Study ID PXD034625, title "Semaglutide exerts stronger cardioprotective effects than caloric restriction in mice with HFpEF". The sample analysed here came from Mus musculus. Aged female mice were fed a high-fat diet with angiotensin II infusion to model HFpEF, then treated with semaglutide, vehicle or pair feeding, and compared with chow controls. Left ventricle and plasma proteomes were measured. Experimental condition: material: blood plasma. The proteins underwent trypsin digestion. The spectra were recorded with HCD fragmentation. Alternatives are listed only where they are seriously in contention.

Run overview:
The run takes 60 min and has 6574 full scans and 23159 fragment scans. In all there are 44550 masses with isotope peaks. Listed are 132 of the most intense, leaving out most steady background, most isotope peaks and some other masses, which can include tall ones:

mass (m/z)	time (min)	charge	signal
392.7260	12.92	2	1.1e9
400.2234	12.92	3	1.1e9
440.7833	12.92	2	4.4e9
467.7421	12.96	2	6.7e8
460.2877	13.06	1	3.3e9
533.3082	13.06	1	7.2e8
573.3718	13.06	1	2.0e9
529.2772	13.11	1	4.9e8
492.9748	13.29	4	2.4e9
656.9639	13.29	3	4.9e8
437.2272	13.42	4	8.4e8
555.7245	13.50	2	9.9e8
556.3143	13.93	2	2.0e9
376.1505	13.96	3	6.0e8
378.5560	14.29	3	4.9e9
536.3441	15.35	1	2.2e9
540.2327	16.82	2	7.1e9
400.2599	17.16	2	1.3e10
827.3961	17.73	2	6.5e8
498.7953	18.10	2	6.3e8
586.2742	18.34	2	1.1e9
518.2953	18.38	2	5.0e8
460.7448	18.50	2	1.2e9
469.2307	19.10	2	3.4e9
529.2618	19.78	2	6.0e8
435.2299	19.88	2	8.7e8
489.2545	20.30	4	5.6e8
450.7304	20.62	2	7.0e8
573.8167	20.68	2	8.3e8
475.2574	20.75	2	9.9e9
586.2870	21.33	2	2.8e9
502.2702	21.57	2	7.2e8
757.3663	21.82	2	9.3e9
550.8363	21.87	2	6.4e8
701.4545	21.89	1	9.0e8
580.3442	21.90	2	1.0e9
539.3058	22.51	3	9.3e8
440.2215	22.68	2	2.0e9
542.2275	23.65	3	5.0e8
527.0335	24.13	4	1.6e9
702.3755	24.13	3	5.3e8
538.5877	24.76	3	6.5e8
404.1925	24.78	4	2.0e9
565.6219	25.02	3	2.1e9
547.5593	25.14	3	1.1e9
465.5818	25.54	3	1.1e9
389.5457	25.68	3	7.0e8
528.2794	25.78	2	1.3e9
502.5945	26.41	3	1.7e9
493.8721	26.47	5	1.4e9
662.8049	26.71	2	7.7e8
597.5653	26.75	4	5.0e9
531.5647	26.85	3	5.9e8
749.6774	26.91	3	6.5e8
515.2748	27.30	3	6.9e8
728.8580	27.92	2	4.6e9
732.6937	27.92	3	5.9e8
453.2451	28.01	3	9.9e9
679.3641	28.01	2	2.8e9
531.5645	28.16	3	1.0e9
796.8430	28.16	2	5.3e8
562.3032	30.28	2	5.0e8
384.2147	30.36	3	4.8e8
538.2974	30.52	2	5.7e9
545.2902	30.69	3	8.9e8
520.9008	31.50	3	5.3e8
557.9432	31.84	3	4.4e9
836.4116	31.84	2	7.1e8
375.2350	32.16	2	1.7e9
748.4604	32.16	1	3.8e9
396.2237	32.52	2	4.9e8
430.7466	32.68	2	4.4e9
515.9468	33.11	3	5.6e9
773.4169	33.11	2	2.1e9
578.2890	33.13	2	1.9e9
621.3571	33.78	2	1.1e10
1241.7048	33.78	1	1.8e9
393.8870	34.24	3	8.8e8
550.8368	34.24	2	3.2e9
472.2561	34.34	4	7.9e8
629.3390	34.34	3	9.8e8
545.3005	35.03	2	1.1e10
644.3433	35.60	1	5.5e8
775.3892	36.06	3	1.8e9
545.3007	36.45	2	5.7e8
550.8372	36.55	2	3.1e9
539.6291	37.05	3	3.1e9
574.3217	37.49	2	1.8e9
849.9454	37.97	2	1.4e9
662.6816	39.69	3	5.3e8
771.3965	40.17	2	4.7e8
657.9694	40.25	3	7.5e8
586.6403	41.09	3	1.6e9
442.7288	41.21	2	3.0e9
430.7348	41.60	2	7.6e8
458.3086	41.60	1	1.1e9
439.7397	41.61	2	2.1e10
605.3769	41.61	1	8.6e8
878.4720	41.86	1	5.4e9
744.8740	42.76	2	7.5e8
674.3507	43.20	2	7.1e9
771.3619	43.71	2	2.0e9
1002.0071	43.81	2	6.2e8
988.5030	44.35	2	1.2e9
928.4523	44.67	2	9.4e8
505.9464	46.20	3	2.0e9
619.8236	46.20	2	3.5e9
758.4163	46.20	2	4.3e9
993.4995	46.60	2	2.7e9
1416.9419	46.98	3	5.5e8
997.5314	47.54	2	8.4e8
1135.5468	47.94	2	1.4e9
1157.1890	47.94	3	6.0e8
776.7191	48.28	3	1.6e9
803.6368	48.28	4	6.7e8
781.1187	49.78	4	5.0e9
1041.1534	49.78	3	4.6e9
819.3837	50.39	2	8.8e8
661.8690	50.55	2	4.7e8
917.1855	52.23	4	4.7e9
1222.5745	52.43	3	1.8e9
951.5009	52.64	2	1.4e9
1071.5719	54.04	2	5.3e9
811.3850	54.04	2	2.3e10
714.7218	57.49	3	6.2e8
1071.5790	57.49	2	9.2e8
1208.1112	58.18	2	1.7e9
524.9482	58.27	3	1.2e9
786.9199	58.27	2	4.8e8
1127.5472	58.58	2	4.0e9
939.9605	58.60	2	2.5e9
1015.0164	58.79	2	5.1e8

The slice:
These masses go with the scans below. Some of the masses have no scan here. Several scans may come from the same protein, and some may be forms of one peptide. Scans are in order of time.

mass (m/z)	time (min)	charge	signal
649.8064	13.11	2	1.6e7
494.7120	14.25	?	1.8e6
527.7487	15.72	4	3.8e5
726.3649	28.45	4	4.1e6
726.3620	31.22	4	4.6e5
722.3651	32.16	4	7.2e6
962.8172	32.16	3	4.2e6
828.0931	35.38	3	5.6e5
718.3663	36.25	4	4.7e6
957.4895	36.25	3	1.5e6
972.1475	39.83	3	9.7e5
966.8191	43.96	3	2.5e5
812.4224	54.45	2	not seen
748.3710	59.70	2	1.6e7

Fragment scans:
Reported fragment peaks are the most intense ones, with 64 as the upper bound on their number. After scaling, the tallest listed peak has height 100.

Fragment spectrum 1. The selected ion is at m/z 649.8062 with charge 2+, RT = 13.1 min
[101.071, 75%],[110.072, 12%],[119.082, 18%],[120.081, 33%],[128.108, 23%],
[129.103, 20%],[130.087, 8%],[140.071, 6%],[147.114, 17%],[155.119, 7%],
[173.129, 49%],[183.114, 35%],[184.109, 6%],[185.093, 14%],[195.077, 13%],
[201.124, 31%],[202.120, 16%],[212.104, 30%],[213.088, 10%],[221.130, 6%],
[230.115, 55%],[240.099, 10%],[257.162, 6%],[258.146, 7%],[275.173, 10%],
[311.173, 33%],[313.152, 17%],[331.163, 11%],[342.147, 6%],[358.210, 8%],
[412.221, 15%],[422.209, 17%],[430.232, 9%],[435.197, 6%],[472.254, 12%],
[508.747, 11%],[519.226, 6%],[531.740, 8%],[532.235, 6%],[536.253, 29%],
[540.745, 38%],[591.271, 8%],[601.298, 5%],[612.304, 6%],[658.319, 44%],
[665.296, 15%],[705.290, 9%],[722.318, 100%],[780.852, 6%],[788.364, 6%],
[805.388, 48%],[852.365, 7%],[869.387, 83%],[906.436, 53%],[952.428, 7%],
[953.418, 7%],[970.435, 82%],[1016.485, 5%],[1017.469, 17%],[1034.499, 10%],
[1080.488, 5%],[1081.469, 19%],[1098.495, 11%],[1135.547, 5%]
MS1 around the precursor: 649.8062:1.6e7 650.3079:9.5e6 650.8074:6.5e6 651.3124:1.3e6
Peptide call: VTQTFGENM[Oxidation]QK [secure, 99%]
From: Apolipoprotein A-IV (Apoa4, P06728)
Interpreted peaks:
imm Q 101.071
imm F 120.081
y1-H2O+ 129.103
y1-NH3+ 130.087
y1+ 147.114
a2+ 173.129
b2-H2O+ 183.114
b2+ 201.124
internal TQ-CO 202.120
internal TQ-H2O 212.104
internal TQ 230.115
y2-H2O+ 257.162
y2-NH3+ 258.146
y2+ 275.173
b3-H2O+ 311.173
internal TQT-H2O 313.152
internal TQT 331.163
y3-CH4SO+ 358.210
b4-H2O+ 412.221
y3+ 422.209
b4+ 430.232
y7++ 435.197
y4-CH4SO+ 472.254
y4-NH3+ 519.226
y4+ 536.253
y9-H2O++ 540.745
y10-H2O++ 591.271
y5-CH4SO+ 601.298
y6-CH4SO+ 658.319
y5+ 665.296
y6-NH3+ 705.290
y6+ 722.318
y7-CH4SO+ 805.388
y7-NH3+ 852.365
y7+ 869.387
y8-CH4SO+ 906.436
y8-H2O+ 952.428
y8+ 970.435
y9-CH4SO+ 1034.499
y9-H2O+ 1080.488
y9-NH3+ 1081.469
y9+ 1098.495
y10-CH4SO+ 1135.547

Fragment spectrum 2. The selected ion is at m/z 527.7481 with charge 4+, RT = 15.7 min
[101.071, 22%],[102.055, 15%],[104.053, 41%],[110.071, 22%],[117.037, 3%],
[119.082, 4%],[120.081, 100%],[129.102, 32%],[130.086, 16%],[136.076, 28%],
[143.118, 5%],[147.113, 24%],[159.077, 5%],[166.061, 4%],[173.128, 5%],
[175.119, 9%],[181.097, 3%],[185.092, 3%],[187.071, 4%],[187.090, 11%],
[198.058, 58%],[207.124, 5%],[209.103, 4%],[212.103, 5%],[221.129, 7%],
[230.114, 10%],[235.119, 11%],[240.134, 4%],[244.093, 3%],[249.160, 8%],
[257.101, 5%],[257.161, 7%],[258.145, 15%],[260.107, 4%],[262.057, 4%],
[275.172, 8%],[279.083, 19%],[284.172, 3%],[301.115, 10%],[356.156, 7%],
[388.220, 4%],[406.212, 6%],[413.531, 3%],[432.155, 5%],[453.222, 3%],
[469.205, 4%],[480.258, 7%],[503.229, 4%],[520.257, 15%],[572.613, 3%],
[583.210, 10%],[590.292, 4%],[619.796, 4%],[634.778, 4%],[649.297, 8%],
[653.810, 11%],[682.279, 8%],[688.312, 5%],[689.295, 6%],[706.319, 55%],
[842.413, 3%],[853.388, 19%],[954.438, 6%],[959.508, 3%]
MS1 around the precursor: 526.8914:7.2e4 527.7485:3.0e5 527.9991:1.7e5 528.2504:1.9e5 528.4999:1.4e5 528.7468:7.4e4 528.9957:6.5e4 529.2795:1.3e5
Peptide call: MM[Oxidation]PHANKVTQTFGENMQK [favoured, 75%] or M[Oxidation]MPHANKVTQTFGENMQK [outside chance, 25%]
Too few site-determining ions to place the modification firmly.
From: Apolipoprotein A-IV (Apoa4, P06728)
Interpreted peaks for the leading candidate:
imm Q 101.071
imm E 102.055
imm M 104.053
imm H 110.071
imm F 120.081
y1-H2O+ 129.102
y1-NH3+ 130.086
y1+ 147.113
internal GE-CO 159.077
internal GE 187.071
internal PH-CO 207.124
internal HA 209.103
internal TQ-H2O 212.103
internal TQ 230.114
internal PH 235.119
internal EN 244.093
b4++ 257.101
y2-H2O+ 257.161
y2-NH3+ 258.145
internal MQ 260.107
y2+ 275.172
b2+ 279.083
internal GEN 301.115
y3+ 406.212
internal GENM 432.155
y8-NH3++ 469.205
y4-NH3+ 503.229
y4+ 520.257
y5+ 649.297
y6-H2O+ 688.312
y6-NH3+ 689.295
y6+ 706.319
y7+ 853.388
y8+ 954.438

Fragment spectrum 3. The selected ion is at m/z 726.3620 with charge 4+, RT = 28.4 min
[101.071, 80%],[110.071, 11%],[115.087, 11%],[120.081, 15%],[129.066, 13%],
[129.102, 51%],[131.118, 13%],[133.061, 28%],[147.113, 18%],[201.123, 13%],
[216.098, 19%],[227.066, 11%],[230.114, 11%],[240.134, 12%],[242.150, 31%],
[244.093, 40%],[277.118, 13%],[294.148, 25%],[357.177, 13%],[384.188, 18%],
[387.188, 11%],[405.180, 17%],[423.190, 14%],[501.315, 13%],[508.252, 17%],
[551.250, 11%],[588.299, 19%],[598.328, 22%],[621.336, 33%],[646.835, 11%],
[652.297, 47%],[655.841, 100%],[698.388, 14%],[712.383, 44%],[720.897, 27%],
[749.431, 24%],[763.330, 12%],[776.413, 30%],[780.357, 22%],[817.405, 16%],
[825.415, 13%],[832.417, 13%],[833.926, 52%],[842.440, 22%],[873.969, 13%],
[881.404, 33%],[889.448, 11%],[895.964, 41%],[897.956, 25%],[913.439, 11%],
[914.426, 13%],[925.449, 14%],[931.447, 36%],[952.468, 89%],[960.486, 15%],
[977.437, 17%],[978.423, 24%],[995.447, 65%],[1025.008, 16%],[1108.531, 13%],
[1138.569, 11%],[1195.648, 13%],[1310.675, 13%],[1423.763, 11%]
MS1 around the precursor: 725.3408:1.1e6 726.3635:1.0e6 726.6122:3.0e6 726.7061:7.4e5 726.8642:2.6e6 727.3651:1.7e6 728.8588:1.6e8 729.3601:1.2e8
Peptide call: LQEHLKP[Oxidation]YAVDLQDQINTQTQEM[Oxidation]K [favoured, 70%]
From: Apolipoprotein A-IV (Apoa4, P06728), if the peptide is right
Interpreted peaks:
imm Q 101.071
imm H 110.071
y1-H2O+ 129.102
y1+ 147.113
internal NT 216.098
internal TQ 230.114
b2+ 242.150
internal QD 244.093
y2-NH3+ 277.118
y2+ 294.148
internal DLQ 357.177
y3-H2O+ 405.180
y3+ 423.190
b4+ 508.252
y4+ 551.250
y5-CH4SO+ 588.299
b10++ 598.328
b5+ 621.336
b11-H2O++ 646.835
y5+ 652.297
b11++ 655.841
b12++ 712.383
b6+ 749.431
y6-NH3+ 763.330
b13++ 776.413
y6+ 780.357
y7-CH4SO+ 817.405
b14-NH3++ 825.415
b14++ 833.926
y7+ 881.404
b15-NH3++ 889.448
b15++ 897.956
y8-CH4SO+ 931.447
y8-H2O+ 977.437
y8-NH3+ 978.423
y8+ 995.447
y9+ 1108.531
b10+ 1195.648
b11+ 1310.675
b12+ 1423.763

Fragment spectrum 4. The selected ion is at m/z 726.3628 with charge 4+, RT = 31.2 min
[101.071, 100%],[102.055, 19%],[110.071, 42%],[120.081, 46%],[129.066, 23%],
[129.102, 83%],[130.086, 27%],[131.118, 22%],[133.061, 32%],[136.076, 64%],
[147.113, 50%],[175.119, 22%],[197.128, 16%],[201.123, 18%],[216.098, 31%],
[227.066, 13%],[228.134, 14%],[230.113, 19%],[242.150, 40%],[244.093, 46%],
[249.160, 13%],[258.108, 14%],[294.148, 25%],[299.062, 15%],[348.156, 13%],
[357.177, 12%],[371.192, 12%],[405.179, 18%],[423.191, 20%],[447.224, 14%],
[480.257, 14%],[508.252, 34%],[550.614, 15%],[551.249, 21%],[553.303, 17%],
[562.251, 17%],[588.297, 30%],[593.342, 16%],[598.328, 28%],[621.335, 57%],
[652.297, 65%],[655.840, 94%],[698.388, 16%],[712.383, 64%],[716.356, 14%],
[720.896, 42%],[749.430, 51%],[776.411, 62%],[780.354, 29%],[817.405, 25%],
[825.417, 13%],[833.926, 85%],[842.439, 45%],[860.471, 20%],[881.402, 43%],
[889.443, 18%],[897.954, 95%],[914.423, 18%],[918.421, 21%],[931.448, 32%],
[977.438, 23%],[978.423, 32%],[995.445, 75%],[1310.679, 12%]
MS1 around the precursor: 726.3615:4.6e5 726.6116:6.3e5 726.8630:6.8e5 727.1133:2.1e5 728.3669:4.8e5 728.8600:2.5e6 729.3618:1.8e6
Peptide call: LQEHLKP[Oxidation]YAVDLQDQINTQTQEM[Oxidation]K [favoured, 70%]
From: Apolipoprotein A-IV (Apoa4, P06728), if the peptide is right
Interpreted peaks:
imm Q 101.071
imm E 102.055
imm H 110.071
y1-H2O+ 129.102
y1-NH3+ 130.086
imm Y 136.076
y1+ 147.113
internal NT 216.098
internal IN 228.134
internal TQ 230.113
b2+ 242.150
internal QD 244.093
internal QE 258.108
y2+ 294.148
internal P[Oxidation]YA 348.156
internal DLQ 357.177
b3+ 371.192
y3-H2O+ 405.179
y3+ 423.191
internal P[Oxidation]YAV 447.224
a4+ 480.257
b4+ 508.252
y4+ 551.249
internal P[Oxidation]YAVD 562.251
y5-CH4SO+ 588.297
a5+ 593.342
b10++ 598.328
b5+ 621.335
y5+ 652.297
b11++ 655.840
b12++ 712.383
y6-CH4SO+ 716.356
b6+ 749.430
b13++ 776.411
y6+ 780.354
y7-CH4SO+ 817.405
b14-NH3++ 825.417
b14++ 833.926
y7+ 881.402
b15-NH3++ 889.443
b15++ 897.954
y8-CH4SO+ 931.448
y8-H2O+ 977.438
y8-NH3+ 978.423
y8+ 995.445
b11+ 1310.679

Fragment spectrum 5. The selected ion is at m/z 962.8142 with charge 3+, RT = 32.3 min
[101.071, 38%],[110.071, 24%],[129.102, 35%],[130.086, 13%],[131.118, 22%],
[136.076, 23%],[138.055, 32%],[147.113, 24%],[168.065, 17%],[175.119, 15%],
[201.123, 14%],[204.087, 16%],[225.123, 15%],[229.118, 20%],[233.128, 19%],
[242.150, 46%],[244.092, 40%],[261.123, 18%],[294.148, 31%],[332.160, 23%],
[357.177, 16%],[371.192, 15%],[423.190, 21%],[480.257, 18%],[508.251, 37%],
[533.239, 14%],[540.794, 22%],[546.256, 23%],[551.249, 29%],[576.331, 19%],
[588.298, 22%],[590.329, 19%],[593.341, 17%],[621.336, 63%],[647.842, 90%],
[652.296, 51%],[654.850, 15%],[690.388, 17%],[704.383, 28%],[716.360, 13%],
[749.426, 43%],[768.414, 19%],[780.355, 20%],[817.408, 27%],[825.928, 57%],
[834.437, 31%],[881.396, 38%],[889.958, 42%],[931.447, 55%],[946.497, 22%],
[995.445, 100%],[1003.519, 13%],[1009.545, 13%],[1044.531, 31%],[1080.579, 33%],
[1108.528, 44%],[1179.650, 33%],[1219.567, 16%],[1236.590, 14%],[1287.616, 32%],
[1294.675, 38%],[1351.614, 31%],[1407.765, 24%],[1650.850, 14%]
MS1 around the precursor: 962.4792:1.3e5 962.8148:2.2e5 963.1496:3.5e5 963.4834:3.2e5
Peptide call: LQEHLKPYAVDLQDQINTQTQEM[Oxidation]K [secure, 99%]
From: Apolipoprotein A-IV (Apoa4, P06728)
Interpreted peaks:
imm Q 101.071
imm H 110.071
y1-H2O+ 129.102
y1-NH3+ 130.086
imm Y 136.076
y1+ 147.113
internal DL-CO 201.123
b2-NH3+ 225.123
internal DL 229.118
internal PY-CO 233.128
b2+ 242.150
internal QD 244.092
internal PY 261.123
y2+ 294.148
internal PYA 332.160
internal DLQ 357.177
b3+ 371.192
y3+ 423.190
a4+ 480.257
b4+ 508.251
y4-H2O+ 533.239
b9++ 540.794
y9-NH3++ 546.256
y4+ 551.249
y5-CH4SO+ 588.298
b10++ 590.329
a5+ 593.341
b5+ 621.336
b11++ 647.842
y5+ 652.296
b12++ 704.383
y6-CH4SO+ 716.360
b6+ 749.426
b13++ 768.414
y6+ 780.355
b14-NH3++ 817.408
b14++ 825.928
y7+ 881.396
b15++ 889.958
y8-CH4SO+ 931.447
b16++ 946.497
y8+ 995.445
b17++ 1003.519
b8+ 1009.545
y9-CH4SO+ 1044.531
b9+ 1080.579
y9+ 1108.528
b10+ 1179.650
y10-NH3+ 1219.567
y10+ 1236.590
y11-CH4SO+ 1287.616
b11+ 1294.675
y11+ 1351.614
b12+ 1407.765
b14+ 1650.850

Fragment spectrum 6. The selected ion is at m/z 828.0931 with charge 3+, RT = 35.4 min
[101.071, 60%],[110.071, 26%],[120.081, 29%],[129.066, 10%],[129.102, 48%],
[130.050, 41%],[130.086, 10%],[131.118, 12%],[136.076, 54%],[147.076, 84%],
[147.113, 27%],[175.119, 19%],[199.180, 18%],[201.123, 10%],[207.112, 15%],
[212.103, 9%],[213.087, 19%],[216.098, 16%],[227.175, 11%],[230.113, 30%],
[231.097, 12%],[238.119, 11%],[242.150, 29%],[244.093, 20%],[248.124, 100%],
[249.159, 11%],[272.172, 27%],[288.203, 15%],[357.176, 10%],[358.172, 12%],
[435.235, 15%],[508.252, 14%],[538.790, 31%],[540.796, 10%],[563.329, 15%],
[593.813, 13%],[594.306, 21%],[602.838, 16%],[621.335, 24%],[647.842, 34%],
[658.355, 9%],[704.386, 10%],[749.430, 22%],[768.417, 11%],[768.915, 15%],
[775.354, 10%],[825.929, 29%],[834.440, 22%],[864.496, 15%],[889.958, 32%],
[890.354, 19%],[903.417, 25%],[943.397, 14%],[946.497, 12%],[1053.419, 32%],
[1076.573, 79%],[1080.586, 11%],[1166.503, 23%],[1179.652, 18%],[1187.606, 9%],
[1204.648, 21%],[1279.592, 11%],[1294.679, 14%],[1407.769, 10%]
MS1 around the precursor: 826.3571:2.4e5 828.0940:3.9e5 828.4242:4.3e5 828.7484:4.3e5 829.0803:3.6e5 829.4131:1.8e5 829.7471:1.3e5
Relative to scan 5, the neutral mass is about 404.16 Da lighter. Shared peaks include scan 5's b11+, b11++, b12+, b12++, b13++, b14++, b15++ and b16++.
Peptide call: LQEHLKPYAVDLQDQINTQTQ [secure, 99%]
From: Apolipoprotein A-IV (Apoa4, P06728)
Interpreted peaks:
imm Q 101.071
imm H 110.071
y1-H2O+ 129.066
y1-NH3+ 130.050
imm Y 136.076
y1+ 147.076
internal NT 216.098
y2-H2O+ 230.113
y2-NH3+ 231.097
b2+ 242.150
internal QD 244.093
y2+ 248.124
internal DLQ 357.176
y3-H2O+ 358.172
b4+ 508.252
b9++ 540.796
b5+ 621.335
b11++ 647.842
b12++ 704.386
b6+ 749.430
b13++ 768.417
b13++ isotope 768.915
b14++ 825.929
b15++ 889.958
b16++ 946.497
b9+ 1080.586
b10+ 1179.652
b11+ 1294.679
b12+ 1407.769

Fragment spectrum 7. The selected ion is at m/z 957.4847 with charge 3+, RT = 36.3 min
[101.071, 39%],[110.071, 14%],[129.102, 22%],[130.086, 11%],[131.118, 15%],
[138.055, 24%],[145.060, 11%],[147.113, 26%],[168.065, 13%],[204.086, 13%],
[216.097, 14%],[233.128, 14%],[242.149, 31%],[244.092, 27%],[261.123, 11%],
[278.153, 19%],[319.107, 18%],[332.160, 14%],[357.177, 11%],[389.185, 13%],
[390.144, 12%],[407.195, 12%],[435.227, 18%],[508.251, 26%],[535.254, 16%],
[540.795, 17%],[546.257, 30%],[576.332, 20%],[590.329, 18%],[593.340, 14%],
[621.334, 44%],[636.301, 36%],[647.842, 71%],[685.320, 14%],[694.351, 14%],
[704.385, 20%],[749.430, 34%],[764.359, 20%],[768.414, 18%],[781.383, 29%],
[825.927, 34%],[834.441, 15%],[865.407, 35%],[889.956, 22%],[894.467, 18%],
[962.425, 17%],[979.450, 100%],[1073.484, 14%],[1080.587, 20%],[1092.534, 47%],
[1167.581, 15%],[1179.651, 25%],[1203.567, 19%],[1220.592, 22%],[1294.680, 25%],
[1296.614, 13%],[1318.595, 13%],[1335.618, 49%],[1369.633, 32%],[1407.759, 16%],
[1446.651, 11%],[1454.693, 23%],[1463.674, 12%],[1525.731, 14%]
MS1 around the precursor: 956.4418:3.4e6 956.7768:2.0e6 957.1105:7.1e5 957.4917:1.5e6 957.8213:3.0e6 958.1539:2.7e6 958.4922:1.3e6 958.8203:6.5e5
Against scan 5, this peptide measures about 15.99 Da lighter. Recurring here: scan 5's b11+, b11++, b12+, b12++, b13++, b14++, b15++ and y1+. Moved by the same mass: that scan's y2+ to 278.153, y3+ to 407.195, y4+ to 535.254, y5+ to 636.301, y6+ to 764.359.
Peptide call: LQEHLKPYAVDLQDQINTQTQEMK [secure, 99%]
From: Apolipoprotein A-IV (Apoa4, P06728)
Interpreted peaks:
imm Q 101.071
imm H 110.071
y1-H2O+ 129.102
y1-NH3+ 130.086
y1+ 147.113
internal NT 216.097
b2+ 242.149
internal QD 244.092
y2-NH3+ 261.123
y2+ 278.153
internal PYA 332.160
internal DLQ 357.177
y3-H2O+ 389.185
y3+ 407.195
b4+ 508.251
y4+ 535.254
b9++ 540.795
internal PYAVD 546.257
b10++ 590.329
a5+ 593.340
b5+ 621.334
y5+ 636.301
b11++ 647.842
b12++ 704.385
b6+ 749.430
y6+ 764.359
b13++ 768.414
b14++ 825.927
y7+ 865.407
b15++ 889.956
y8-NH3+ 962.425
y8+ 979.450
b9+ 1080.587
y9+ 1092.534
b10+ 1179.651
y10-NH3+ 1203.567
y10+ 1220.592
b11+ 1294.680
y11-NH3+ 1318.595
y11+ 1335.618
b12+ 1407.759
y12-NH3+ 1446.651
y12+ 1463.674

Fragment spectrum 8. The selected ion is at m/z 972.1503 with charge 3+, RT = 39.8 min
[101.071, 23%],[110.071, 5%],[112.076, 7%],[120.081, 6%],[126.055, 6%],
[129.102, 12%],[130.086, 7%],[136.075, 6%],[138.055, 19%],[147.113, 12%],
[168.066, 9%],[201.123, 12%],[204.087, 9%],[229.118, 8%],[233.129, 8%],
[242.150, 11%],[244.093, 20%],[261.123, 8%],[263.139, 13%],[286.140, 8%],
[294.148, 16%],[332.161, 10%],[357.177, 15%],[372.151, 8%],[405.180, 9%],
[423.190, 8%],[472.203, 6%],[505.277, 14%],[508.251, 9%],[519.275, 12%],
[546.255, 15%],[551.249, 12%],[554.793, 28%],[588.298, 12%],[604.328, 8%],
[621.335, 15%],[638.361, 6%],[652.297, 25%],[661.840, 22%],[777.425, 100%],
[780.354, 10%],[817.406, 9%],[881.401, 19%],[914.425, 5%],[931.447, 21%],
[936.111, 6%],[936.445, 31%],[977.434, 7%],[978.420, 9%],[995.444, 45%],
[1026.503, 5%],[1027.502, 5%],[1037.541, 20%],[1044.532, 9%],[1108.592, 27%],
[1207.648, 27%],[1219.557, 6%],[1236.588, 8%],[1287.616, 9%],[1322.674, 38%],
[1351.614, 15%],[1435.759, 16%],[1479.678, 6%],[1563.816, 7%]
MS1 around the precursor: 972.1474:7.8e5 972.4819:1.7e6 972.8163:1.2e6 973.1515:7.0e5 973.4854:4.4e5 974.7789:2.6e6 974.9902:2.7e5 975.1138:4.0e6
Compared with scan 5, the neutral mass is about 28.01 Da heavier. Shared peaks include that scan's y3+, y4+, y5+, y6+, y7+, y8+, y10+ and y11+. Shifted by that mass, divided by the ion's charge: scan 5's b6+ to 777.425, b8+ to 1037.541, b9++ to 554.793, b10+ to 1207.648, b10++ to 604.328.
Peptide call: LQEHLK[Formyl]PYAVDLQDQINTQTQEM[Oxidation]K [probable, 90%]
From: Apolipoprotein A-IV (Apoa4, P06728)
Interpreted peaks:
imm Q 101.071
imm H 110.071
y1-H2O+ 129.102
y1-NH3+ 130.086
imm Y 136.075
y1+ 147.113
internal DL-CO 201.123
internal DL 229.118
internal PY-CO 233.129
b2+ 242.150
internal QD 244.093
internal PY 261.123
internal AVD 286.140
y2+ 294.148
internal PYA 332.161
internal DLQ 357.177
internal QDQ 372.151
y3-H2O+ 405.180
y3+ 423.190
internal DLQD 472.203
b4+ 508.251
b8++ 519.275
y9-NH3++ 546.255
y4+ 551.249
b9++ 554.793
y5-CH4SO+ 588.298
b10++ 604.328
b5+ 621.335
y5+ 652.297
b11++ 661.840
b6+ 777.425
y6+ 780.354
y7-CH4SO+ 817.406
y7+ 881.401
y8-CH4SO+ 931.447
y8-H2O+ 977.434
y8-NH3+ 978.420
y8+ 995.444
b8+ 1037.541
y9-CH4SO+ 1044.532
b10+ 1207.648
y10-NH3+ 1219.557
y10+ 1236.588
y11-CH4SO+ 1287.616
b11+ 1322.674
y11+ 1351.614
b12+ 1435.759
y12+ 1479.678
b13+ 1563.816

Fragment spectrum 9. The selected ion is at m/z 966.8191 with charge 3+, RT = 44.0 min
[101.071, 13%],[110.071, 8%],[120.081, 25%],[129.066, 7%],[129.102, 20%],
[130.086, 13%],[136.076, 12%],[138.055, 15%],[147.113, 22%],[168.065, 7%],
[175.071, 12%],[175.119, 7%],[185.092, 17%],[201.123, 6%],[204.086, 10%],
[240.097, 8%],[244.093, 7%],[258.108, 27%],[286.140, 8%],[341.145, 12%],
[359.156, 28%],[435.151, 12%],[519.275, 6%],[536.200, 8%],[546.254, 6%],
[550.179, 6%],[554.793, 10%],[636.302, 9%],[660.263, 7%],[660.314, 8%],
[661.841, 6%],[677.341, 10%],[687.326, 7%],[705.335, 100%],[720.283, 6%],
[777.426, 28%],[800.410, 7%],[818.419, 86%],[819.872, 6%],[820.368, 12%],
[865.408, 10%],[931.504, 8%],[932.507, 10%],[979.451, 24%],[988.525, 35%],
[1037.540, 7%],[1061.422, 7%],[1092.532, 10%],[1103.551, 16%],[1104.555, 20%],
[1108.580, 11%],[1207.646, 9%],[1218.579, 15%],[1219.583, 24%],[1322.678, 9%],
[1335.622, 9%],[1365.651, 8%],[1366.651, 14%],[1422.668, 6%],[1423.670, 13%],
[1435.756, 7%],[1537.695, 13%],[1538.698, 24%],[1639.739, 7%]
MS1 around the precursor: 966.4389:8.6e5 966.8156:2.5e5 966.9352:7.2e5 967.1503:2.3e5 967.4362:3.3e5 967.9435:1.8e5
Against scan 8, the neutral mass is about 15.99 Da lighter. Shared peaks include scan 8's b8+, b8++, b9++, b10+, b11+, b11++, b12+ and y1+. Moved by the same mass: that scan's y5+ to 636.302, y7+ to 865.408, y8+ to 979.451, y11+ to 1335.622.
Peptide call: [Formyl]-LQEHLKPYAVDLQDQINTQTQEMK [favoured, 65%] or LQEHLK[Formyl]PYAVDLQDQINTQTQEMK [outside chance, 25%]
Too few site-determining ions to place the modification firmly.
From: Apolipoprotein A-IV (Apoa4, P06728)
Interpreted peaks for the leading candidate:
imm Q 101.071
imm H 110.071
y1-H2O+ 129.102
y1-NH3+ 130.086
imm Y 136.076
y1+ 147.113
internal AVD 286.140
internal TQE-H2O 341.145
internal TQE 359.156
b8++ 519.275
internal PYAVD 546.254
b9++ 554.793
y5+ 636.302
b11++ 661.841
b6+ 777.426
y7+ 865.408
y8+ 979.451
b8+ 1037.540
y9+ 1092.532
b9+ 1108.580
b10+ 1207.646
b11+ 1322.678
y11+ 1335.622
b12+ 1435.756

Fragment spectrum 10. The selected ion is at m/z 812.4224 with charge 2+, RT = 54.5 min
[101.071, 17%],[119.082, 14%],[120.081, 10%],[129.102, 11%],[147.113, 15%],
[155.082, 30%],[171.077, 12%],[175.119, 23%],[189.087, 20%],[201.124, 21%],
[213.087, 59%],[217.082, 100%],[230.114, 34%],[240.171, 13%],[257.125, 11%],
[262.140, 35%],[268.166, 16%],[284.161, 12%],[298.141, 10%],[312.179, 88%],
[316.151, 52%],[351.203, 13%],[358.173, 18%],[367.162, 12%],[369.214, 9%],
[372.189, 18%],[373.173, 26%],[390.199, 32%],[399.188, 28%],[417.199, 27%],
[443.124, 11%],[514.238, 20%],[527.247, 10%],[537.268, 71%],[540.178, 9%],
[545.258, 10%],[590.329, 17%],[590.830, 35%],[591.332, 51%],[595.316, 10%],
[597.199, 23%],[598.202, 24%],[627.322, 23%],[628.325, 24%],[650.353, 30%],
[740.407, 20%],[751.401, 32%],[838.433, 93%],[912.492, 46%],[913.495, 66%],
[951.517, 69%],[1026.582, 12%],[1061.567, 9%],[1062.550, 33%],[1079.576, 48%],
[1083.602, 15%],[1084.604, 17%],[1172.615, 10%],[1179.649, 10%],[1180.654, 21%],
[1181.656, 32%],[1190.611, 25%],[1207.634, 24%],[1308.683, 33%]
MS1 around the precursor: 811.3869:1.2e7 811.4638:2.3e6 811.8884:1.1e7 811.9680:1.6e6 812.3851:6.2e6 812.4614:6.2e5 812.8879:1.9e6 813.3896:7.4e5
Peptide call: TDVTQQLSTLFQDK [probable, 90%]
From: Apolipoprotein A-IV (Apoa4, P06728)
Interpreted peaks:
imm Q 101.071
imm F 120.081
y1-H2O+ 129.102
y1+ 147.113
a2+ 189.087
internal VT 201.124
b2+ 217.082
internal TQ 230.114
internal QQ 257.125
y2+ 262.140
b3-H2O+ 298.141
b3+ 316.151
internal TQQ 358.173
y3-H2O+ 372.189
y3-NH3+ 373.173
y3+ 390.199
b4-H2O+ 399.188
b4+ 417.199
b5-H2O+ 527.247
y4+ 537.268
b5+ 545.258
y10-H2O++ 595.316
y5+ 650.353
y6+ 751.401
y7+ 838.433
y8+ 951.517
y9-H2O+ 1061.567
y9-NH3+ 1062.550
y9+ 1079.576
y10-NH3+ 1190.611
y10+ 1207.634
y11+ 1308.683

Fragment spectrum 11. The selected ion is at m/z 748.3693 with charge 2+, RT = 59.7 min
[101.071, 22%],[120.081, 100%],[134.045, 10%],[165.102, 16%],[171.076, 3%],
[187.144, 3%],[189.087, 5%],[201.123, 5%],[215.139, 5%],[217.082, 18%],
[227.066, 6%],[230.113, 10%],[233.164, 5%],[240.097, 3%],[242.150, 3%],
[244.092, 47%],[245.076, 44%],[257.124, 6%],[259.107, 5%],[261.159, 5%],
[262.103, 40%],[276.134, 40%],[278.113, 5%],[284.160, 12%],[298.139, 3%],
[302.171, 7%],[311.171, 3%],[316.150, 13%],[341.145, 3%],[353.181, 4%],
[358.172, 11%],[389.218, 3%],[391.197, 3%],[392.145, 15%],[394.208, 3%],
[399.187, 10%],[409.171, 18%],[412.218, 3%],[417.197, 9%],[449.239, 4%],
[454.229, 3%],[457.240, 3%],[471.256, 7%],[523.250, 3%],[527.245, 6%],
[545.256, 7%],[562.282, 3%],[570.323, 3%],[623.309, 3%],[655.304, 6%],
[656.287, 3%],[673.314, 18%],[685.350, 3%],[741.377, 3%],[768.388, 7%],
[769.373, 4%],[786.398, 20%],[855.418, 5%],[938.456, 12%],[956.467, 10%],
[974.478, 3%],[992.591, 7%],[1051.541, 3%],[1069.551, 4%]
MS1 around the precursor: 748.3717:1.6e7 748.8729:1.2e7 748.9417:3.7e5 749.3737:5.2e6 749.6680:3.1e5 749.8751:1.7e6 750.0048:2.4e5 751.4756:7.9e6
Relative to scan 10, the neutral mass is about 128.11 Da lighter. The peaks in common include that scan's b2+, b3+, b4+ and b5+. Moved by the same mass: that scan's y4+ to 409.171 (y3+ here), y6+ to 623.309 (y5+ here).
Peptide call: TDVTQQLSTLFQD [secure, 99%]
From: Apolipoprotein A-IV (Apoa4, P06728)
Interpreted peaks:
imm Q 101.071
imm F 120.081
y1+ 134.045
internal TL-CO 187.144
a2+ 189.087
internal VT 201.123
internal TL 215.139
b2+ 217.082
internal TQ 230.113
internal LF-CO 233.164
internal QL 242.150
y2-H2O+ 244.092
y2-NH3+ 245.076
internal QQ 257.124
internal LF 261.159
y2+ 262.103
internal FQ 276.134
internal LST-H2O 284.160
b3-H2O+ 298.139
internal LST 302.171
b3+ 316.150
internal TQQ 358.172
internal LFQ 389.218
y3-NH3+ 392.145
b4-H2O+ 399.187
y3+ 409.171
b4+ 417.197
internal STLF 449.239
internal VTQQ 457.240
internal TQQL 471.256
b5-H2O+ 527.245
b5+ 545.256
y5+ 623.309
b6-H2O+ 655.304
b6-NH3+ 656.287
b6+ 673.314
b7-H2O+ 768.388
b7-NH3+ 769.373
b7+ 786.398
b8-H2O+ 855.418
b9-H2O+ 956.467
b9+ 974.478
b10-H2O+ 1069.551

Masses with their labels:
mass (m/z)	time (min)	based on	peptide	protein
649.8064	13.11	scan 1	VTQTFGENM[Oxidation]QK	Apoa4
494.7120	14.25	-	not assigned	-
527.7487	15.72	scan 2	MM[Oxidation]PHANKVTQTFGENMQK (site uncertain)	Apoa4
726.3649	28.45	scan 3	LQEHLKP[Oxidation]YAVDLQDQINTQTQEM[Oxidation]K (uncertain)	Apoa4, if the peptide is right
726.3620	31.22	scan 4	LQEHLKP[Oxidation]YAVDLQDQINTQTQEM[Oxidation]K (uncertain)	Apoa4, if the peptide is right
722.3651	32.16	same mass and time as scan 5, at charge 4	LQEHLKPYAVDLQDQINTQTQEM[Oxidation]K	Apoa4
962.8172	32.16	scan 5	LQEHLKPYAVDLQDQINTQTQEM[Oxidation]K	Apoa4
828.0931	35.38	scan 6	LQEHLKPYAVDLQDQINTQTQ	Apoa4
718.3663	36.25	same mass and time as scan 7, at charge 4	LQEHLKPYAVDLQDQINTQTQEMK	Apoa4
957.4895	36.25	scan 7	LQEHLKPYAVDLQDQINTQTQEMK	Apoa4
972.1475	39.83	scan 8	LQEHLK[Formyl]PYAVDLQDQINTQTQEM[Oxidation]K	Apoa4
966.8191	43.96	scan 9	[Formyl]-LQEHLKPYAVDLQDQINTQTQEMK (site uncertain)	Apoa4
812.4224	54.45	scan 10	TDVTQQLSTLFQDK	Apoa4
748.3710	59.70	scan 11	TDVTQQLSTLFQD	Apoa4

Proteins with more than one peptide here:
- Scans 1, 2, 5, 6, 7, 8, 9, 10 and 11: 6 peptides of Apolipoprotein A-IV (Apoa4, P06728). These scans cover residues 52-65 and 113-154 of its 395 residues. Scans 3 and 4 may belong here too.